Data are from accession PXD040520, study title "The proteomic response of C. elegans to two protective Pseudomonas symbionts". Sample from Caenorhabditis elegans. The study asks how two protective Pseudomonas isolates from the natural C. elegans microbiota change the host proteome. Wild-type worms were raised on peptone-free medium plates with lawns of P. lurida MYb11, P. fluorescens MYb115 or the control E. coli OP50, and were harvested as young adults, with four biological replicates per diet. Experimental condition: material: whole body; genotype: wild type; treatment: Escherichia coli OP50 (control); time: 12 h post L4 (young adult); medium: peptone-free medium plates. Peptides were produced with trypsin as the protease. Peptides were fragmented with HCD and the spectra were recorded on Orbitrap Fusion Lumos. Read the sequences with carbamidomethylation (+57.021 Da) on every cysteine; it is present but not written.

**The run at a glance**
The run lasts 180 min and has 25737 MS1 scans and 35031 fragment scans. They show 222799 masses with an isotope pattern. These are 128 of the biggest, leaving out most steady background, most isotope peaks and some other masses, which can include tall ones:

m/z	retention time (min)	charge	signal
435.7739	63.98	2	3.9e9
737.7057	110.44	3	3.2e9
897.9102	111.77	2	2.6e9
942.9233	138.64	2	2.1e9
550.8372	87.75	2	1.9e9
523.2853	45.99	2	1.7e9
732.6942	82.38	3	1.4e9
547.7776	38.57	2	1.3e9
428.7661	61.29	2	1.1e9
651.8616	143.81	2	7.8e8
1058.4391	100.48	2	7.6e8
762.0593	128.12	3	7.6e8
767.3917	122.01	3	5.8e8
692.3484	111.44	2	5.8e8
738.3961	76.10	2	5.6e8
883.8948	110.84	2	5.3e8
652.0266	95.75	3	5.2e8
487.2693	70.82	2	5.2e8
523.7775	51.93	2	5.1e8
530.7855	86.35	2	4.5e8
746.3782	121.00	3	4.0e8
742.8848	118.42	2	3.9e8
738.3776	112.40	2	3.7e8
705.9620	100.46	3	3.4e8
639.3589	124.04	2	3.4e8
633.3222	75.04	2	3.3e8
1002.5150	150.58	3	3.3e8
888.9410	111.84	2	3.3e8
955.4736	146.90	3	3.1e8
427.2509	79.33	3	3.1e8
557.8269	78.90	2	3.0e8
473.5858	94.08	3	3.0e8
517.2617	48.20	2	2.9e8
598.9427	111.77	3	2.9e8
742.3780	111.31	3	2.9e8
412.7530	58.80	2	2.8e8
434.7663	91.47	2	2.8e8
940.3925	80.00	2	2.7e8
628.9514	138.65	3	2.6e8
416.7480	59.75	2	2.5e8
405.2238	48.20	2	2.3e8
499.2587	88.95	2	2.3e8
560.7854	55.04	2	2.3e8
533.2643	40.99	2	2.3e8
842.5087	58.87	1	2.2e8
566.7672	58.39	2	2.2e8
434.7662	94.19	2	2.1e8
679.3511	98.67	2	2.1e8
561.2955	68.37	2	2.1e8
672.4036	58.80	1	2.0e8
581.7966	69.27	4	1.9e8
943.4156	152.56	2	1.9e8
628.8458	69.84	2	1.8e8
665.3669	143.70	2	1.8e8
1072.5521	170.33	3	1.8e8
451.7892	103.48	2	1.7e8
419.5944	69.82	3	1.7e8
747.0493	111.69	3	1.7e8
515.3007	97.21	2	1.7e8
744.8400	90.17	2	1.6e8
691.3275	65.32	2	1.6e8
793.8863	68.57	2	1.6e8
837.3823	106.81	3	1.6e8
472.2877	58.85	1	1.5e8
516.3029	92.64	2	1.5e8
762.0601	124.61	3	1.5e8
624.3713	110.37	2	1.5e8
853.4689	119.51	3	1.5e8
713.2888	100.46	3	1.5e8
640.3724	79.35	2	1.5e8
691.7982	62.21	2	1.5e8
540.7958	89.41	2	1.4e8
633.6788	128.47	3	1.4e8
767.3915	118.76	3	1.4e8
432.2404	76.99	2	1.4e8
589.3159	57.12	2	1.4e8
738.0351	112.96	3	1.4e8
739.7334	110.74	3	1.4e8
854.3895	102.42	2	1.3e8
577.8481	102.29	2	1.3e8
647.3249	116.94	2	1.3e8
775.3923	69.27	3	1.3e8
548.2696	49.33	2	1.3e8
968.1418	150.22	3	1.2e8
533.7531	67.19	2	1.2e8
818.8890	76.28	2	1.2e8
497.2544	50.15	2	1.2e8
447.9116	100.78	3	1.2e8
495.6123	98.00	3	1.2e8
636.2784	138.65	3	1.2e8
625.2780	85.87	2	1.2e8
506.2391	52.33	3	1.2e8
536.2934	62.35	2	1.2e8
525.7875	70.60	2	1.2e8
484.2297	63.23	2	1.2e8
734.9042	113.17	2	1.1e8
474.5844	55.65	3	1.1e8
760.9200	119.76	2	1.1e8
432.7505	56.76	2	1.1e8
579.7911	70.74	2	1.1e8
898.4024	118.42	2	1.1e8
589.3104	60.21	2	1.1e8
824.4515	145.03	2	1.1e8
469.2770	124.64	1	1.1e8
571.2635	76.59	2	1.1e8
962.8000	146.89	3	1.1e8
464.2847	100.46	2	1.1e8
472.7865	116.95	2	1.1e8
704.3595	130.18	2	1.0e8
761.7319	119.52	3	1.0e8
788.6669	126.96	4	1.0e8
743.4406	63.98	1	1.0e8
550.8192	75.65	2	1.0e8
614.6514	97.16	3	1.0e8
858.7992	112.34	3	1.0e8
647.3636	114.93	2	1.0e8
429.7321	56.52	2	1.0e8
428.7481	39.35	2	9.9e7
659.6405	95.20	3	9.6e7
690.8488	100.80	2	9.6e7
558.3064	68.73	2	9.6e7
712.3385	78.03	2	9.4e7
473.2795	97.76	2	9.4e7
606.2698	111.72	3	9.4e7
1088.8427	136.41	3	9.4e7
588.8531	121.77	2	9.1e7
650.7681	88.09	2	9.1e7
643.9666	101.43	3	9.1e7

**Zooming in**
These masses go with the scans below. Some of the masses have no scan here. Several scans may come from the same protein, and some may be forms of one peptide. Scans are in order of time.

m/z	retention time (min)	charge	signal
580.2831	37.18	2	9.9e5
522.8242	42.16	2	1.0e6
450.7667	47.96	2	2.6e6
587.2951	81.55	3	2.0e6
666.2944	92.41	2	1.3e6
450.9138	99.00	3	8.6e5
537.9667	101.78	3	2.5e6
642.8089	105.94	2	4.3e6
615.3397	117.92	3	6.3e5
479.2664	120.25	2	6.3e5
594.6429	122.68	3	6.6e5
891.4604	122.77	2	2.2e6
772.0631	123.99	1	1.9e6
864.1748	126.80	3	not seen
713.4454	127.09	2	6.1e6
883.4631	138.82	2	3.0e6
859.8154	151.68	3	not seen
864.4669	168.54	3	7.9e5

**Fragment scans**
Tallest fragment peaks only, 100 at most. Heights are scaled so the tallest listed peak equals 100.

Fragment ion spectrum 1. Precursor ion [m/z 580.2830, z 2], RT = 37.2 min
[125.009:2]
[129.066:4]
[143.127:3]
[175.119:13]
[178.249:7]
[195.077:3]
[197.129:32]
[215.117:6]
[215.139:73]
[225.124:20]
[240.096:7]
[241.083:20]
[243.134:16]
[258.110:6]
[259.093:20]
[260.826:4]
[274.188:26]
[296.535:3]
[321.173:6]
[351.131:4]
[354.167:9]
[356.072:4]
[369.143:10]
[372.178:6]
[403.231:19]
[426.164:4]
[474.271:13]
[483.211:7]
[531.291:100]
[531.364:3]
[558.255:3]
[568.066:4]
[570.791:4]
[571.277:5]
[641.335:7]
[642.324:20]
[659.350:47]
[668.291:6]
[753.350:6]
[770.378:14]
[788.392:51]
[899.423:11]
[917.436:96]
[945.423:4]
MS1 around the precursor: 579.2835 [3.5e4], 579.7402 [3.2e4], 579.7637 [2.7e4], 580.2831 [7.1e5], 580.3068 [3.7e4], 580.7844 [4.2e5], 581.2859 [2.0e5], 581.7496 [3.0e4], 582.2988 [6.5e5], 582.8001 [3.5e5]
Peak identities: 129.07 (internal GA) | 175.12 (y1) | 215.14 (a2) | 225.12 (b2-H2O) | 240.10 (internal EQ-H2O) | 241.08 (internal EE-H2O) | 243.13 (b2) | 258.11 (internal EQ) | 259.09 (internal EE) | 274.19 (y2) | 321.17 (y6-H2O²⁺) | 354.17 (b3-H2O) | 372.18 (b3) | 403.23 (y3) | 474.27 (y4) | 483.21 (b4-H2O) | 531.29 (y5) | 571.28 (parent-H2O²⁺) | 641.34 (y6-H2O) | 642.32 (y6-NH3) | 659.35 (y6) | 668.29 (b6-H2O) | 770.38 (y7-H2O) | 788.39 (y7) | 899.42 (y8-H2O) | 917.44 (y8)
Likeliest peptide: EIEEQGAEVR
Estimated probability: 99%

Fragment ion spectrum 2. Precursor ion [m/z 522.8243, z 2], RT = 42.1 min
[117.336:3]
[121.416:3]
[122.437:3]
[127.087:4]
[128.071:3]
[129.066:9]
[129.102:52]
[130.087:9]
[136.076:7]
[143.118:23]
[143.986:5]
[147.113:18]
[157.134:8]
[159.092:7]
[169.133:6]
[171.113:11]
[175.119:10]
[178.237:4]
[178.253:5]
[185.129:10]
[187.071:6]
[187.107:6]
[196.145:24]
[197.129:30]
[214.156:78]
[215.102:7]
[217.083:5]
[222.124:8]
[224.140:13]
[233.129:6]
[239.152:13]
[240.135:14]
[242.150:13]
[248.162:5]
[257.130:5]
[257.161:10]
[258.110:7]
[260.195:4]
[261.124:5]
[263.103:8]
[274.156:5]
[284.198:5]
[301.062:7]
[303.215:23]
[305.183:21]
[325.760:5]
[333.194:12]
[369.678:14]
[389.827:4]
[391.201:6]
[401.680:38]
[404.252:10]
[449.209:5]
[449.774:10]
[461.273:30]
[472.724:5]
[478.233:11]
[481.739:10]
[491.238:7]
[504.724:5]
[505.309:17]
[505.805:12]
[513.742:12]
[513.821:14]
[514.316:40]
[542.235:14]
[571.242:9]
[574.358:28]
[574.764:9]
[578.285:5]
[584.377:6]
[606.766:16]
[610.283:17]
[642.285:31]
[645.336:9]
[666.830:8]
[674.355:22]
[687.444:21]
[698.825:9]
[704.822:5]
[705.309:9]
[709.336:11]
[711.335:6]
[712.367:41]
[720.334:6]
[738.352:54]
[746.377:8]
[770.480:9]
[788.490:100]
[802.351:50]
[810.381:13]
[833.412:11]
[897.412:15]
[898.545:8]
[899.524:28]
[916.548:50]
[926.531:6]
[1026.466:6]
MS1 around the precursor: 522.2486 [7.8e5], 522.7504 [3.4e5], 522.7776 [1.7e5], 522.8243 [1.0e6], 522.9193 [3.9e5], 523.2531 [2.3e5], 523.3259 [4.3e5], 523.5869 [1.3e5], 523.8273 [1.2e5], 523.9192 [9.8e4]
Peak identities: 129.10 (y1-H2O) | 130.09 (y1-NH3) | 147.11 (y1) | 239.15 (b2-H2O) | 240.14 (b2-NH3) | 248.16 (y2) | 257.16 (b2) | 284.20 (internal LLG) | 305.18 (y3) | 404.25 (y4) | 449.77 (b9²⁺) | 461.27 (y5) | 513.82 (parent-H2O²⁺) | 514.32 (parent-NH3²⁺) | 574.36 (y6) | 584.38 (b5) | 687.44 (y7) | 770.48 (y8-H2O) | 788.49 (y8) | 898.55 (b9) | 899.52 (y9-NH3) | 916.55 (y9)
Likeliest peptide: KQTLLGVGTK
Estimated probability: 99%

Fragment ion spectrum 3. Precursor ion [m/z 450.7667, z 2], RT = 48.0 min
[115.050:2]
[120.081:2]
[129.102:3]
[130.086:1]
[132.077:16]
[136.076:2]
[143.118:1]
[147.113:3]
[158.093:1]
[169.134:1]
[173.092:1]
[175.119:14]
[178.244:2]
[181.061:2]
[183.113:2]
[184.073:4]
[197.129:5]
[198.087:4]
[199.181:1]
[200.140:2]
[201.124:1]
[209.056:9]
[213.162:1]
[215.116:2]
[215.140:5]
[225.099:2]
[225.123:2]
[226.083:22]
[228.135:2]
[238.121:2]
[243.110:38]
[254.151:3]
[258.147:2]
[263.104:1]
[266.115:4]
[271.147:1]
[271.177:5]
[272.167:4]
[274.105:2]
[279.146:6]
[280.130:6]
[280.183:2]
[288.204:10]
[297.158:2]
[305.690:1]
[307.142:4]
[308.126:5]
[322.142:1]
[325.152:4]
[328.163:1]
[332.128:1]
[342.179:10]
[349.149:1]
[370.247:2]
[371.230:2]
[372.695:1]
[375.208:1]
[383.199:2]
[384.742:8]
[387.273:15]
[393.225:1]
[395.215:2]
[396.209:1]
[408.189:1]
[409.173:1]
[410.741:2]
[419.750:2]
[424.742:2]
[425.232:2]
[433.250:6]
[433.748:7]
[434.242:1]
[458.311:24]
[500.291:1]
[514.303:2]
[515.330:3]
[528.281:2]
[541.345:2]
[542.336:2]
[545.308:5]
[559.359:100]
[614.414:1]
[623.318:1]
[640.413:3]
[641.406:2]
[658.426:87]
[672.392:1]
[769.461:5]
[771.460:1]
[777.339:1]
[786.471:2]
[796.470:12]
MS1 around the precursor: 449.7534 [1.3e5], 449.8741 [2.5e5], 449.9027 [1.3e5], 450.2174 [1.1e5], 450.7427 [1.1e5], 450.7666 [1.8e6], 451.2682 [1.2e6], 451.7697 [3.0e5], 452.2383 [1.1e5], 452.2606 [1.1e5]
Peak identities: 158.09 (y1-NH3) | 173.09 (internal TA) | 175.12 (y1) | 183.11 (internal VT-H2O) | 200.14 (internal QV-CO) | 201.12 (internal VT) | 213.16 (internal VI) | 215.12 (a2) | 225.10 (b2-H2O) | 226.08 (b2-NH3) | 228.14 (internal QV) | 243.11 (b2) | 271.18 (y2-NH3) | 280.18 (y5²⁺) | 288.20 (y2) | 325.15 (b3-NH3) | 342.18 (b3) | 370.25 (y3-NH3) | 371.23 (internal VTAV) | 384.74 (y7-H2O²⁺) | 387.27 (y3) | 458.31 (y4) | 541.35 (y5-H2O) | 542.34 (y5-NH3) | 559.36 (y5) | 640.41 (y6-H2O) | 641.41 (y6-NH3) | 658.43 (y6) | 769.46 (y7-NH3)
Likeliest peptide: NQVTAVIR
Estimated probability: 99%

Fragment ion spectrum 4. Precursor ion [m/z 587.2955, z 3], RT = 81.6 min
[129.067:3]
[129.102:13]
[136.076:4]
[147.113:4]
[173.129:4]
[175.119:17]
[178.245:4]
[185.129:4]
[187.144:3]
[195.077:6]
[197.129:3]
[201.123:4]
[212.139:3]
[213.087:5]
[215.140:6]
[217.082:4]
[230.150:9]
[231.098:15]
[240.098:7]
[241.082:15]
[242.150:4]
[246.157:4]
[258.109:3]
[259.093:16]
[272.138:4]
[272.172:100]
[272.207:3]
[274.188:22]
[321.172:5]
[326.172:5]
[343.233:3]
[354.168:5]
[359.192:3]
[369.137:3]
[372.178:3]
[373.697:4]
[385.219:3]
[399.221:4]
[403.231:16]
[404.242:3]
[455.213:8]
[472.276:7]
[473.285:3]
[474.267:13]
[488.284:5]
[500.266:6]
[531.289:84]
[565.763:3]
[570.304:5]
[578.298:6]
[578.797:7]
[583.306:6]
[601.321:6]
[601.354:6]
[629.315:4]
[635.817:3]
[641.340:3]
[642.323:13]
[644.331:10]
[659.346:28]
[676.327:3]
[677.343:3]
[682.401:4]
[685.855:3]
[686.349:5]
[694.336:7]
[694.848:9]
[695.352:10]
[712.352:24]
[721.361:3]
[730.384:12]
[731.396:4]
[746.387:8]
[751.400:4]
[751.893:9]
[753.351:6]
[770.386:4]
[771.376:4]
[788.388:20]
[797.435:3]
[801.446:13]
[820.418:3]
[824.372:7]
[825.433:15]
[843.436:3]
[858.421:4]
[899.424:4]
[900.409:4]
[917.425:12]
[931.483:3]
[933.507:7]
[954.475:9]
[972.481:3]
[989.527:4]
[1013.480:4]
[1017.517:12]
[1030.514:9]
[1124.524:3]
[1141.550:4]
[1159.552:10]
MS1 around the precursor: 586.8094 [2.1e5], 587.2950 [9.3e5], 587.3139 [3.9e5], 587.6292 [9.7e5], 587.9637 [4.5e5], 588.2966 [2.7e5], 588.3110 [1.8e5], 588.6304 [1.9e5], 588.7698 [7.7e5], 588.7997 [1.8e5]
Relative to scan 1, the neutral mass is about 600.31 Da heavier. Shared peaks include that scan's y1, y2, y3, y4, y5, y6, y7 and y8. Shifted by that mass: scan 1's b2 to 843.44 (b7 here), b3 to 972.48 (b8 here).
Peak identities: 129.07 (internal GA) | 175.12 (y1) | 187.14 (internal IT-CO) | 197.13 (internal IT-H2O) | 212.14 (internal TK-H2O) | 215.14 (internal IT) | 230.15 (internal TK) | 231.10 (a2) | 240.10 (internal EQ-H2O) | 241.08 (b2-H2O) | 258.11 (internal EQ) | 259.09 (b2) | 274.19 (y2) | 321.17 (y6-H2O²⁺) | 343.23 (internal ITK) | 354.17 (b3-H2O) | 359.19 (internal TKE) | 372.18 (b3) | 385.22 (y3-H2O) | 403.23 (y3) | 455.21 (b4-H2O) | 472.28 (internal EITK) | 474.27 (y4) | 531.29 (y5) | 583.31 (b5-H2O) | 601.32 (b5) | 635.82 (y11-NH3²⁺) | 641.34 (y6-H2O) | 642.32 (y6-NH3) | 644.33 (y11²⁺) | 659.35 (y6) | 685.86 (y12-H2O²⁺) | 686.35 (y12-NH3²⁺) | 694.85 (y12²⁺) | 695.35 (y12²⁺+i) | 712.35 (b6-H2O) | 751.40 (y13²⁺) | 770.39 (y7-H2O) | 771.38 (y7-NH3) | 788.39 (y7) | 825.43 (b7-H2O) | 843.44 (b7) | 899.42 (y8-H2O) | 900.41 (y8-NH3) | 917.43 (y8) | 954.48 (b8-H2O) | 972.48 (b8) | 1013.48 (y9-NH3) | 1030.51 (y9) | 1141.55 (y10-H2O) | 1159.55 (y10)
Likeliest peptide: EEITKEIEEQGAEVR
Estimated probability: 99%

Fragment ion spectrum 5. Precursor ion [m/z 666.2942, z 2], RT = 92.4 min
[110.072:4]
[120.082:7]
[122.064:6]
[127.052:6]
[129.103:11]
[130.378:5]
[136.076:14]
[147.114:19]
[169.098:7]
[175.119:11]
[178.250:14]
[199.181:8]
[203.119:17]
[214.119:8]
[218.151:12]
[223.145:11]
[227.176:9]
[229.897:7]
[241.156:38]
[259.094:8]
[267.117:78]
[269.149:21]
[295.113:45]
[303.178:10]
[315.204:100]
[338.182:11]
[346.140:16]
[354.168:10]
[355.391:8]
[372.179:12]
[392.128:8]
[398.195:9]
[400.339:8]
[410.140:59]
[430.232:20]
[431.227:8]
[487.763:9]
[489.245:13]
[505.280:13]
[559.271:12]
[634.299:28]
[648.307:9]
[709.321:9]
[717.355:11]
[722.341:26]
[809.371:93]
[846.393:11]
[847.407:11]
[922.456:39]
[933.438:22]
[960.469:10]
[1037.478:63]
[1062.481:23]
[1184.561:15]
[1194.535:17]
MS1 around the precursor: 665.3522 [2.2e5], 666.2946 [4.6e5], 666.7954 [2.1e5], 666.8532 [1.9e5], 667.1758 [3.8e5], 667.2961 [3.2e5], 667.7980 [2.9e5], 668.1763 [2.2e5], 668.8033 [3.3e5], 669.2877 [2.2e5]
Peak identities: 120.08 (F immonium) | 129.10 (y1-H2O) | 136.08 (Y immonium) | 147.11 (y1) | 169.10 (internal PA) | 218.15 (y2) | 267.12 (a2) | 295.11 (b2) | 315.20 (y3) | 346.14 (b3-CH4SO) | 392.13 (b3-H2O) | 410.14 (b3) | 430.23 (y4) | 559.27 (y5) | 634.30 (parent-CH4SO²⁺) | 709.32 (b6-CH4SO) | 722.34 (y6) | 809.37 (y7) | 922.46 (y8) | 1037.48 (y9) | 1184.56 (y10)
Likeliest peptide: M[+15.9949]FDISYEDPAK
Estimated probability: 99%

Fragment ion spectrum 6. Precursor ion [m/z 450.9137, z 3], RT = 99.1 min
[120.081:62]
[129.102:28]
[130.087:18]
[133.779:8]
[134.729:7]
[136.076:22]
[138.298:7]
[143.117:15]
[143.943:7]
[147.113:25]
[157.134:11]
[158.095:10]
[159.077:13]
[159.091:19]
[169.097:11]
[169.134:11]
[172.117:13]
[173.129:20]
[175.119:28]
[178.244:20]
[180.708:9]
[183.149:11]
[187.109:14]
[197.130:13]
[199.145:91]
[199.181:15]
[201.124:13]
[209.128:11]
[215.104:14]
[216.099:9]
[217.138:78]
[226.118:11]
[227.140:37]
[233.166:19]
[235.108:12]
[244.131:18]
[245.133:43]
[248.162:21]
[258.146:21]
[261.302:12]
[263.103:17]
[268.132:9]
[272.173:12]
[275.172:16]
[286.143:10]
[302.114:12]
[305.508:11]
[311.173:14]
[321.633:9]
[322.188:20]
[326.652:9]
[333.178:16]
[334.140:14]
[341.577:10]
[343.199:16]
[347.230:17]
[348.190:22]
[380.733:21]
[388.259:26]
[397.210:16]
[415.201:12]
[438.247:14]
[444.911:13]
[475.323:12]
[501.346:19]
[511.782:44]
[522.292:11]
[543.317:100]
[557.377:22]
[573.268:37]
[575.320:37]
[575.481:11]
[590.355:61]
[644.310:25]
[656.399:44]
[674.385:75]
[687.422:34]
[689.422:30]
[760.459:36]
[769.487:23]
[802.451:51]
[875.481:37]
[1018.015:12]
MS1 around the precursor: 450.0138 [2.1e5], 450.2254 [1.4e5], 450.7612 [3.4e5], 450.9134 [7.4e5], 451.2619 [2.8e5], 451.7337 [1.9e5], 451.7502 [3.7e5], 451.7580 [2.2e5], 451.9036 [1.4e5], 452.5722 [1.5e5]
Peak identities: 120.08 (F immonium) | 129.10 (y1-H2O) | 130.09 (y1-NH3) | 147.11 (y1) | 216.10 (b2) | 248.16 (y2) | 286.14 (internal DAV) | 311.17 (b3-H2O) | 334.14 (internal FDA) | 343.20 (internal VDK) | 347.23 (y3) | 348.19 (internal SLF) | 380.73 (y7²⁺) | 438.25 (y8²⁺) | 444.91 (parent-H2O³⁺) | 475.32 (y4) | 511.78 (y9²⁺) | 573.27 (b5-H2O) | 590.36 (y5) | 644.31 (b6-H2O) | 689.42 (y6) | 760.46 (y7) | 875.48 (y8)
Likeliest peptide: QSLFDAVDKVTK
Estimated probability: 99%

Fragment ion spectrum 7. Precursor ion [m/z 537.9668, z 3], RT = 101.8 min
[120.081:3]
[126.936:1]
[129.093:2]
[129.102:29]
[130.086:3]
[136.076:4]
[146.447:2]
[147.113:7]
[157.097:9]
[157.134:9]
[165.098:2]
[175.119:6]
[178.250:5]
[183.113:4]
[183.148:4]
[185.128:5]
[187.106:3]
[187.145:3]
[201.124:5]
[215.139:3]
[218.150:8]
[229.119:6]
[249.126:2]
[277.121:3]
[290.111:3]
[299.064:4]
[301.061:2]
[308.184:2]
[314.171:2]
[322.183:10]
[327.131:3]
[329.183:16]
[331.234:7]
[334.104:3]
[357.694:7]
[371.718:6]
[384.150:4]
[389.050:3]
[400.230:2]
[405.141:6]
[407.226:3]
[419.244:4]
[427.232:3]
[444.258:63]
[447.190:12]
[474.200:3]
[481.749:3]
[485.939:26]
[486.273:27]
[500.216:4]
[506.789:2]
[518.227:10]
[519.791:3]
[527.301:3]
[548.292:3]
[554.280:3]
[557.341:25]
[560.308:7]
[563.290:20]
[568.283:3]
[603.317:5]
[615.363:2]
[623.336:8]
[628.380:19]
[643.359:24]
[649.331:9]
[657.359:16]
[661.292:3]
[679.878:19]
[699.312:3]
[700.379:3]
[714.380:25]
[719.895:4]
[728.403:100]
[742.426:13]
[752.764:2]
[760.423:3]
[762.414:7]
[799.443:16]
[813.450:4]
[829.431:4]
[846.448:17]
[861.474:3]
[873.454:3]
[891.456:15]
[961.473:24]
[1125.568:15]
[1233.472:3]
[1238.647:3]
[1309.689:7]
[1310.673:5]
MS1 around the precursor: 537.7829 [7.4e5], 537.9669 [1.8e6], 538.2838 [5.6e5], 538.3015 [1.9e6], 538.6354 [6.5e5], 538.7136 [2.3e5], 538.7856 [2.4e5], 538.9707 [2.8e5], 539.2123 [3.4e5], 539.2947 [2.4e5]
Peak identities: 120.08 (F immonium) | 129.10 (a2) | 130.09 (y1-NH3) | 147.11 (y1) | 157.10 (b2) | 201.12 (y2-NH3) | 218.15 (y2) | 327.13 (internal PND) | 329.18 (y6²⁺) | 331.23 (y3) | 357.69 (y7²⁺) | 384.15 (internal GPND) | 400.23 (b7²⁺) | 407.23 (y8²⁺) | 485.94 (y13³⁺) | 486.27 (y13³⁺+i) | 560.31 (y5) | 623.34 (y11²⁺) | 643.36 (internal PIRFE) | 657.36 (y6) | 679.88 (y12²⁺) | 714.38 (y7) | 719.90 (y13-NH3²⁺) | 728.40 (y13²⁺) | 742.43 (internal PIRFEV) | 799.44 (b7) | 813.45 (y8)
Likeliest peptide: GVPIRFEVGPNDLAK
Estimated probability: 99%
Likely interfering peptide: AIELTEPFR, 2+, precursor 538.29. Ions: 175.12 (y1) | 185.13 (b2) | 314.17 (b3) | 419.24 (y3) | 649.33 (y5) | 762.41 (y6) | 891.46 (y7)

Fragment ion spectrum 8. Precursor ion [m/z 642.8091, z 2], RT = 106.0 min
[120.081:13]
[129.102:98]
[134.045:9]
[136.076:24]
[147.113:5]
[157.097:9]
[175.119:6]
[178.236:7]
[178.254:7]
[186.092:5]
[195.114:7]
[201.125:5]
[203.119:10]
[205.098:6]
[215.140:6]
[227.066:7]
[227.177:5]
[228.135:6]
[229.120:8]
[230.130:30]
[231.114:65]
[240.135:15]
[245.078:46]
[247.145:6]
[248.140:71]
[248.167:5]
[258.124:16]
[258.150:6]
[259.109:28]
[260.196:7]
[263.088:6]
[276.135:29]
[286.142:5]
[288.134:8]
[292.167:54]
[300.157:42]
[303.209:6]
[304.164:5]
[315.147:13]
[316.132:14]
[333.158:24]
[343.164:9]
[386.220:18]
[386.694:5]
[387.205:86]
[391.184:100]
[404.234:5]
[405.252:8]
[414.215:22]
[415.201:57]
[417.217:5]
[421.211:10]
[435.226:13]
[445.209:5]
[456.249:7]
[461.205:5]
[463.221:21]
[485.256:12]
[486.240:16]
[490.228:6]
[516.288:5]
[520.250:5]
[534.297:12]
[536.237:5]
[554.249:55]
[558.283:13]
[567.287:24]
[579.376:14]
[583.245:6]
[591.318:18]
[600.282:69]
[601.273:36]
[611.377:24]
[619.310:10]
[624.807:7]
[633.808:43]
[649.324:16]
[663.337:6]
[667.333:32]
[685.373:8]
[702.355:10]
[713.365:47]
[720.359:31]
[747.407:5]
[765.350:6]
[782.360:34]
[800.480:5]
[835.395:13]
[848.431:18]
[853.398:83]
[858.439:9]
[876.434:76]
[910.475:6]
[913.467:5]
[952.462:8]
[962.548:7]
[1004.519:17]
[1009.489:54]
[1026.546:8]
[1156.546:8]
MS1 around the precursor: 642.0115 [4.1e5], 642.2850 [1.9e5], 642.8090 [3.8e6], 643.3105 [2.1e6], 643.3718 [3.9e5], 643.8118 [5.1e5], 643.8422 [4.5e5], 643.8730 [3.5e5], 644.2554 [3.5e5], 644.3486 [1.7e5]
Peak identities: 120.08 (F immonium) | 129.10 (internal GV-CO) | 134.05 (y1) | 136.08 (Y immonium) | 157.10 (internal GV) | 201.13 (internal DL-CO) | 205.10 (internal FG) | 228.14 (internal GVA) | 229.12 (internal DL) | 245.08 (y2-H2O) | 248.14 (a2) | 258.12 (b2-H2O) | 259.11 (b2-NH3) | 263.09 (y2) | 276.14 (b2) | 286.14 (internal VAD) | 292.17 (internal YK) | 300.16 (internal ADL) | 304.16 (internal FGV) | 315.15 (b3-H2O) | 316.13 (b3-NH3) | 333.16 (b3) | 343.16 (internal GVAD) | 391.18 (y3) | 405.25 (internal LYK) | 414.22 (b4-H2O) | 415.20 (b4-NH3) | 421.21 (internal YKE) | 463.22 (internal ADLY) | 485.26 (b5-H2O) | 486.24 (b5-NH3) | 534.30 (internal LYKE) | 536.24 (y4-H2O) | 554.25 (y4) | 567.29 (b10-H2O²⁺) | 600.28 (b6-H2O) | 633.81 (parent-H2O²⁺) | 649.32 (y5-H2O) | 667.33 (y5) | 713.37 (b7-H2O) | 782.36 (y6) | 835.40 (y7-H2O) | 853.40 (y7) | 876.43 (b8-H2O) | 952.46 (y8) | 1004.52 (b9-H2O) | 1009.49 (y9) | 1156.55 (y10)
Likeliest peptide: QFGVADLYKED
Estimated probability: 99%

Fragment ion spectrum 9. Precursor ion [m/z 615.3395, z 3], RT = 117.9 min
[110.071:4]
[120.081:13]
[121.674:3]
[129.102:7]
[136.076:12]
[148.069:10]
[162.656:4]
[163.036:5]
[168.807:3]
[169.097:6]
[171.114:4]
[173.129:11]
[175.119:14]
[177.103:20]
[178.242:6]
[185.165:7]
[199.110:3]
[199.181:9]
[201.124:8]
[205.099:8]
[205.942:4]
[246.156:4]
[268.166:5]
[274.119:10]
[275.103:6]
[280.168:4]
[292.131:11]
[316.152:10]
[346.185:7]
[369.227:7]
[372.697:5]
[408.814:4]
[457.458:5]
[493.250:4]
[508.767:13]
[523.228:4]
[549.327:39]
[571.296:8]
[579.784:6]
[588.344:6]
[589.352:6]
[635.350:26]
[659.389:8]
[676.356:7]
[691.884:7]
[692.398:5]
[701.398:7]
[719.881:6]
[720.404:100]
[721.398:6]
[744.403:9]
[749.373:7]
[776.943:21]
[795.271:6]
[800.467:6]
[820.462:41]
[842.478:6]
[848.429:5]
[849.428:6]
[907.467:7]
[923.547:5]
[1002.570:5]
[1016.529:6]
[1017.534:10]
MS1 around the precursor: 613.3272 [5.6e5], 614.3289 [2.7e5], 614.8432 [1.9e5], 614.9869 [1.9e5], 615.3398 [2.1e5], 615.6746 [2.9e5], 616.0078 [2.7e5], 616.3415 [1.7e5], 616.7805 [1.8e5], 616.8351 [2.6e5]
Peak identities: 120.08 (F immonium) | 171.11 (internal IG) | 173.13 (internal SI-CO) | 175.12 (y1) | 177.10 (a2) | 201.12 (internal SI) | 205.10 (b2) | 274.12 (b3-H2O) | 292.13 (b3) | 549.33 (y9²⁺) | 635.35 (y11²⁺) | 691.88 (y12²⁺) | 720.40 (y13²⁺) | 776.94 (y14²⁺) | 820.46 (y15²⁺) | 842.48 (y7)
Likeliest peptide: GFSIGIGDVRPSEQLLR
Estimated probability: 99%

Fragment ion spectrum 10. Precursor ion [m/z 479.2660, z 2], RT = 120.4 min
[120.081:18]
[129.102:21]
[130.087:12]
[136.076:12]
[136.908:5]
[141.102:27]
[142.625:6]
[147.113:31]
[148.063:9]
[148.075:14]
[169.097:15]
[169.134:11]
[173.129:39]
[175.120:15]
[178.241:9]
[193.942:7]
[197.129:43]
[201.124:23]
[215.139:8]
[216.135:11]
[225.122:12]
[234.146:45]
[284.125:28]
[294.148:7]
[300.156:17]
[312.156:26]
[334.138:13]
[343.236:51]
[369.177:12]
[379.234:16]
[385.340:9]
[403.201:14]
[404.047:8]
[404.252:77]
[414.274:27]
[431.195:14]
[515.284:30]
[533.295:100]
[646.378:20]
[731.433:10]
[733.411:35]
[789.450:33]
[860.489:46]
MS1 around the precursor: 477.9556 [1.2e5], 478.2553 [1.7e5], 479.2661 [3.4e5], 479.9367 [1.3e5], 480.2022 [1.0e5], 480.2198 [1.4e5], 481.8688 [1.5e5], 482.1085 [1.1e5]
Peak identities: 129.10 (y1-H2O) | 130.09 (y1-NH3) | 147.11 (y1) | 173.13 (internal LS-CO) | 197.13 (a2) | 201.12 (internal LS) | 216.14 (y2-H2O) | 225.12 (b2) | 234.15 (y2) | 294.15 (b3-H2O) | 300.16 (internal LEG) | 312.16 (b3) | 404.25 (y4) | 515.28 (y5-H2O) | 533.30 (y5) | 646.38 (y6) | 733.41 (y7)
Likeliest peptide: [-17.0265]-QLSLEGLSK
Estimated probability: 99%

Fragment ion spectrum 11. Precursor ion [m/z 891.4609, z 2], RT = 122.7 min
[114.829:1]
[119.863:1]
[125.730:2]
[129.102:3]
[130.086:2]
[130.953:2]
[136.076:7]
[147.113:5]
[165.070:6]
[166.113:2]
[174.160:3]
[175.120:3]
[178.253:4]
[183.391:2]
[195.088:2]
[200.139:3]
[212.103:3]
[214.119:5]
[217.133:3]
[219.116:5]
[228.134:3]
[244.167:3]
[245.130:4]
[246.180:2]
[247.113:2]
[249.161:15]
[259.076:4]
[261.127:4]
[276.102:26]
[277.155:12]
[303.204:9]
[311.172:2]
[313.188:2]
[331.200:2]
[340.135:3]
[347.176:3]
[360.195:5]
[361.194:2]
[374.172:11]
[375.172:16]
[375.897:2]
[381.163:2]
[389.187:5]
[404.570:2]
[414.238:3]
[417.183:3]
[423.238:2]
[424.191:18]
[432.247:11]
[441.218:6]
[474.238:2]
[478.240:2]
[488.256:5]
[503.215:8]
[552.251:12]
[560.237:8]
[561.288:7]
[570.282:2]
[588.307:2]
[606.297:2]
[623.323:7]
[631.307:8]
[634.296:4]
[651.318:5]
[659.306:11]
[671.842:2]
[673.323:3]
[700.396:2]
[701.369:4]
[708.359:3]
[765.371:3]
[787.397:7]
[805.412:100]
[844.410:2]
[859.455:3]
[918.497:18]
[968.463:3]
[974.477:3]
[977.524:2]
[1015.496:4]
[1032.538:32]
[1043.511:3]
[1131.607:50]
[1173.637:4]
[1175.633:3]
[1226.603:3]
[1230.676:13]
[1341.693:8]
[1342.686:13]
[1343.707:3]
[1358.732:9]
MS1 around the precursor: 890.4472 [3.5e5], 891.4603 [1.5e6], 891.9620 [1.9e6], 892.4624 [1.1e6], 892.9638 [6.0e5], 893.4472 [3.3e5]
Peak identities: 129.10 (y1-H2O) | 130.09 (y1-NH3) | 136.08 (Y immonium) | 147.11 (y1) | 200.14 (internal QV-CO) | 214.12 (internal VN) | 217.13 (internal PF-CO) | 228.13 (internal QV) | 245.13 (internal PF) | 246.18 (y2) | 249.16 (a2) | 261.13 (internal LM[+15.9949]) | 276.10 (internal M[+15.9949]Q) | 277.16 (b2) | 303.20 (y3) | 313.19 (internal VVN) | 360.20 (b3-CH4SO) | 374.17 (internal PFE) | 375.17 (internal M[+15.9949]QV) | 389.19 (internal LM[+15.9949]Q) | 414.24 (y4-H2O) | 424.19 (b3) | 432.25 (y4) | 474.24 (internal M[+15.9949]QVV) | 488.26 (internal LM[+15.9949]QV) | 503.22 (internal PFEE) | 552.25 (b4) | 560.24 (internal PFEEG) | 561.29 (y5) | 623.32 (a5) | 634.30 (b5-NH3) | 651.32 (b5) | 659.31 (internal PFEEGV) | 708.36 (y6) | 787.40 (y7-H2O) | 805.41 (y7) | 918.50 (y8) | 977.52 (b8) | 1032.54 (y9) | 1131.61 (y10) | 1230.68 (y11) | 1358.73 (y12)
Likeliest peptide: YLM[+15.9949]QVVNIPFEEGVK
Estimated probability: 99%

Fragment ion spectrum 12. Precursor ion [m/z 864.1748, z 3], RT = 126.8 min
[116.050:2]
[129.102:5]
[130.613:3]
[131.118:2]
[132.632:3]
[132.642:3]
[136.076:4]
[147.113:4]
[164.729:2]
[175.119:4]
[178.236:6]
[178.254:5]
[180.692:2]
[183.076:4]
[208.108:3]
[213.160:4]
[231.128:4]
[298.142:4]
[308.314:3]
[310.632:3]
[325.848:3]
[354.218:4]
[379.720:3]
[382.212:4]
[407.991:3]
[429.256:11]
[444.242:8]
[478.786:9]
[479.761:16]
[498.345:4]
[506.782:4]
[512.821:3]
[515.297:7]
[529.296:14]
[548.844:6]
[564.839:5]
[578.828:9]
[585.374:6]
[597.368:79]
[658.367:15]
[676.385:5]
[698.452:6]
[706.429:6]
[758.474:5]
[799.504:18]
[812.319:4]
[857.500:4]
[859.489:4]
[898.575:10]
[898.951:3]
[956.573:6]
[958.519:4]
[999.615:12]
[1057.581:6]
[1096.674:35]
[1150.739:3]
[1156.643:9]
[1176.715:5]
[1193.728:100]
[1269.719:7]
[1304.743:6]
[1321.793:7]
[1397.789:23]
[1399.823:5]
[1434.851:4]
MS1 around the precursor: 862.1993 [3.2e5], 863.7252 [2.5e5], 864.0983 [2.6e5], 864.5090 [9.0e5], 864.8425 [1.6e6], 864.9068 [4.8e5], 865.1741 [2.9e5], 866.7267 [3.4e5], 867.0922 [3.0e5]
Peak identities: 175.12 (y1) | 183.08 (b2-H2O) | 213.16 (internal VL) | 298.14 (b3) | 382.21 (internal PNAV) | 444.24 (b8²⁺) | 479.76 (b9²⁺) | 498.35 (y4) | 529.30 (b10²⁺) | 548.84 (y10²⁺) | 578.83 (b11²⁺) | 585.37 (y5) | 597.37 (y11²⁺) | 658.37 (b6-H2O) | 676.39 (b6) | 698.45 (y6) | 758.47 (y14-H2O²⁺) | 799.50 (y7) | 898.58 (y8) | 958.52 (b9) | 999.62 (y9) | 1057.58 (b10) | 1096.67 (y10) | 1156.64 (b11) | 1176.72 (y11-NH3) | 1193.73 (y11) | 1269.72 (b12) | 1304.74 (y12-NH3) | 1321.79 (y12) | 1397.79 (b13) | 1434.85 (y13)
Likeliest peptide: [+42.0106]-SAPLKHPNAVVLQPPTVTISPLIR
Estimated probability: 99%

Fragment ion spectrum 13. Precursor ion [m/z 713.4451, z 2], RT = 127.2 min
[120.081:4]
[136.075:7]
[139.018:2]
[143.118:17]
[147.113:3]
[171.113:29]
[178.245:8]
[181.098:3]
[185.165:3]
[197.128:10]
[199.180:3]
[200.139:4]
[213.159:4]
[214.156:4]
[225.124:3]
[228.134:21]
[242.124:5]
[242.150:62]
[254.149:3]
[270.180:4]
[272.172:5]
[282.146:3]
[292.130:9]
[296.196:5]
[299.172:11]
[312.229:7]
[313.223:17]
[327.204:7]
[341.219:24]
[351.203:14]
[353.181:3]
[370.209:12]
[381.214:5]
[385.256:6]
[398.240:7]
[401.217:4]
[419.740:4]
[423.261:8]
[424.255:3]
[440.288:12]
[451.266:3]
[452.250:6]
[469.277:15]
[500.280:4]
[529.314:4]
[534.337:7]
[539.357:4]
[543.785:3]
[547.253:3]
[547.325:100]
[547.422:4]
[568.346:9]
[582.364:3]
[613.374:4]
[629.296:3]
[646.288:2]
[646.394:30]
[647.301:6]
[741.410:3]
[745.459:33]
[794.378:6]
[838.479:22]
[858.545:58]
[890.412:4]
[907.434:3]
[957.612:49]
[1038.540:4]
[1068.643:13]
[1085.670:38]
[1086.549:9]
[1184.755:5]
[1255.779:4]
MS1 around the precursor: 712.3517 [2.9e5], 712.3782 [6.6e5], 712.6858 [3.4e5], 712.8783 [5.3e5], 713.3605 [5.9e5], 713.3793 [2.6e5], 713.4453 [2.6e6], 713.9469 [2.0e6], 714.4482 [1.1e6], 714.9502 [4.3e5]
Peak identities: 120.08 (F immonium) | 143.12 (a2) | 147.11 (y1) | 171.11 (b2) | 185.17 (internal VI-CO) | 197.13 (internal VP) | 200.14 (internal VQ-CO) | 213.16 (internal VI) | 214.16 (a3) | 228.13 (internal VQ) | 242.15 (b3) | 254.15 (internal PVG) | 296.20 (internal VVP) | 299.17 (internal AVQ) | 312.23 (internal VIV) | 313.22 (a4) | 327.20 (internal VQV) | 341.22 (b4) | 351.20 (y3) | 370.21 (internal AAVQ) | 398.24 (internal AVQV) | 401.22 (internal PVGF) | 440.29 (internal VQVI) | 451.27 (b5-H2O) | 452.25 (b5-NH3) | 469.28 (b5) | 547.33 (y5) | 568.35 (b6) | 646.39 (y6) | 745.46 (y7) | 858.55 (y8) | 957.61 (y9) | 1068.64 (y10-NH3) | 1085.67 (y10) | 1255.78 (y12)
Likeliest peptide: VAAVQVIVVPVGFK
Estimated probability: 99%

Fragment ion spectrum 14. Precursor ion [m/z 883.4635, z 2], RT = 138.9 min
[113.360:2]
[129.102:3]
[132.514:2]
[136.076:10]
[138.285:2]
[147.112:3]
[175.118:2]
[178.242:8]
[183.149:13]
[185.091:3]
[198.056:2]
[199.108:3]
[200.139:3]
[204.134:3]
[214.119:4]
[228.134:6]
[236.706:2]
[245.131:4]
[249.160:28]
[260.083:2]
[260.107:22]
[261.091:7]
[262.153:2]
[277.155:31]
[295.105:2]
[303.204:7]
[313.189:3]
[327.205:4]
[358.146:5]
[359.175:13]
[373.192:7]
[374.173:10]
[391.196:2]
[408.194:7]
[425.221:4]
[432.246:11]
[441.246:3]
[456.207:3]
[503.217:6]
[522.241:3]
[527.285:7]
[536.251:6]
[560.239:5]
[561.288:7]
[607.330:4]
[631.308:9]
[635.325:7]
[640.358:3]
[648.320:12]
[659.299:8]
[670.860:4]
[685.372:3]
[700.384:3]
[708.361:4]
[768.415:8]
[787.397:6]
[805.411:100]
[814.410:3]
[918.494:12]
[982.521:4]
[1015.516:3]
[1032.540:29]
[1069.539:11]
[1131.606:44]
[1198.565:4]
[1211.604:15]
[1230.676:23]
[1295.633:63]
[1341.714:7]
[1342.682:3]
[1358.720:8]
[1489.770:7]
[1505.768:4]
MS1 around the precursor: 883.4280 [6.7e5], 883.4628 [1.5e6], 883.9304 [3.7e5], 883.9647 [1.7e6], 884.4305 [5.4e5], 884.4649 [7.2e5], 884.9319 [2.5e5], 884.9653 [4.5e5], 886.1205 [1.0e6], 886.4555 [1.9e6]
Against scan 11, this peptide measures about 15.99 Da lighter. Recurring here: scan 11's y5, y6, y7, y8, y9, y10, y11 and y12. Moved by the same mass: scan 11's b3 to 408.19, b4 to 536.25, b5 to 635.33.
Peak identities: 129.10 (y1-H2O) | 136.08 (Y immonium) | 147.11 (y1) | 200.14 (internal QV-CO) | 214.12 (internal VN) | 228.13 (internal QV) | 245.13 (internal LM) | 249.16 (a2) | 260.11 (internal MQ) | 277.16 (b2) | 303.20 (y3) | 313.19 (internal VVN) | 327.21 (internal QVV) | 359.18 (internal MQV) | 373.19 (internal LMQ) | 374.17 (internal PFE) | 408.19 (b3) | 432.25 (y4) | 441.25 (internal QVVN) | 503.22 (internal PFEE) | 536.25 (b4) | 560.24 (internal PFEEG) | 561.29 (y5) | 607.33 (y11-NH3²⁺) | 635.33 (b5) | 670.86 (y12-H2O²⁺) | 708.36 (y6) | 787.40 (y7-H2O) | 805.41 (y7) | 918.49 (y8) | 1015.52 (y9-NH3) | 1032.54 (y9) | 1131.61 (y10) | 1230.68 (y11) | 1341.71 (y12-NH3) | 1358.72 (y12) | 1489.77 (y13)
Likeliest peptide: YLMQVVNIPFEEGVK
Estimated probability: 99%

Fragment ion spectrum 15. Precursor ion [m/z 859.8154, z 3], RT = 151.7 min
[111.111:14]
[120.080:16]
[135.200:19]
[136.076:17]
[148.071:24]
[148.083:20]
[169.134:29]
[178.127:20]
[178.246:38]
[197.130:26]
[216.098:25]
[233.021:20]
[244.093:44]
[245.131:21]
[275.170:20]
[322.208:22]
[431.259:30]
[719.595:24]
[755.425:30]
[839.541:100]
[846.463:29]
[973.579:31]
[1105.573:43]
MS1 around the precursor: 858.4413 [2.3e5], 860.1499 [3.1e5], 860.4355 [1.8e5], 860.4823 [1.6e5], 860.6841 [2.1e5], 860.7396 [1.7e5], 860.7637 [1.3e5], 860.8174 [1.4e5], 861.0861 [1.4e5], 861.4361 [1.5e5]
Peak identities: 216.10 (a2) | 244.09 (b2) | 322.21 (y6²⁺) | 431.26 (y4) | 839.54 (y8) | 973.58 (y18²⁺)
Likeliest peptide: NELM[+15.9949]QLLDKPQLDAIPVLVLGNK
Estimated probability: 60%

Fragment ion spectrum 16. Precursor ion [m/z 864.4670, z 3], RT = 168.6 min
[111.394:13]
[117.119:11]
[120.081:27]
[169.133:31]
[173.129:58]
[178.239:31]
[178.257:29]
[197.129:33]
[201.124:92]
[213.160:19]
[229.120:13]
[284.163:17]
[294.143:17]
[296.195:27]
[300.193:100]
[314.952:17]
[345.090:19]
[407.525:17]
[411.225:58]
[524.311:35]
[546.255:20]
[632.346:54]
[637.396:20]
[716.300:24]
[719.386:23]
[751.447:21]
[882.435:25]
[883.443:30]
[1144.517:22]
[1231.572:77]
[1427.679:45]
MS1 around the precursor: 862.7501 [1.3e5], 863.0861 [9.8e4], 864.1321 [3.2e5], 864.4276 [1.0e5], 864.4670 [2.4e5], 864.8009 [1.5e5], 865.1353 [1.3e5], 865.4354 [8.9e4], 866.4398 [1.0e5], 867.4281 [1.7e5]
Peak identities: -
Likeliest peptide: none found
Seems to contain ions of: SIVLPVVDLINPVSFDYSPSMVAK, 3+, precursor 864.13. Ions: 201.12 (b2) | 300.19 (b3) | 632.35 (y6) | 882.44 (y8) | 1231.57 (y11) | 1427.68 (y13)

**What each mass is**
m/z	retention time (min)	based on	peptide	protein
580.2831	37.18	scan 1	EIEEQGAEVR	pars-1
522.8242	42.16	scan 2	KQTLLGVGTK	pars-1
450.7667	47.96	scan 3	NQVTAVIR	pars-1
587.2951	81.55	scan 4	EEITKEIEEQGAEVR	pars-1
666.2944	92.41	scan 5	M[+15.9949]FDISYEDPAK	pars-1
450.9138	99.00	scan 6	QSLFDAVDKVTK	pars-1
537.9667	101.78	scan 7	GVPIRFEVGPNDLAK	pars-1
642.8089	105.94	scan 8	QFGVADLYKED	ATP synthase F(0) complex subunit e, mitochondrial (Q21732)
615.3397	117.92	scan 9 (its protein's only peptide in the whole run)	GFSIGIGDVRPSEQLLR	rpc-1 (rests on one peptide)
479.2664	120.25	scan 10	[-17.0265]-QLSLEGLSK	pars-1
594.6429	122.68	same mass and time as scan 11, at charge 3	YLM[+15.9949]QVVNIPFEEGVK	ATP synthase F(0) complex subunit e, mitochondrial (Q21732)
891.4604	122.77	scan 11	YLM[+15.9949]QVVNIPFEEGVK	ATP synthase F(0) complex subunit e, mitochondrial (Q21732)
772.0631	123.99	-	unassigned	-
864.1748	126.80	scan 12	[+42.0106]-SAPLKHPNAVVLQPPTVTISPLIR	ATP synthase F(0) complex subunit e, mitochondrial (Q21732)
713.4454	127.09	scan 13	VAAVQVIVVPVGFK	pars-1
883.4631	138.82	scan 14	YLMQVVNIPFEEGVK	ATP synthase F(0) complex subunit e, mitochondrial (Q21732)
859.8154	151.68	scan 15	NELM[+15.9949]QLLDKPQLDAIPVLVLGNK (uncertain)	arl-8, if the peptide is right
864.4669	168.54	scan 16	unassigned	-

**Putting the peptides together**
- Scans 1, 2, 3, 4, 5, 6, 7, 10 and 13: 9 peptides of proline--tRNA ligase (pars-1, Q22620). These scans cover residues 5-19, 85-94, 326-336, 374-387, 392-403, 433-455 and 462-470 of its 581 residues.
- Scans 8, 11, 12 and 14: 3 peptides of ATP synthase F(0) complex subunit e, mitochondrial (CELE_R04F11.2, Q21732). These scans cover residues 2-25 and 82-107 of its 107 residues.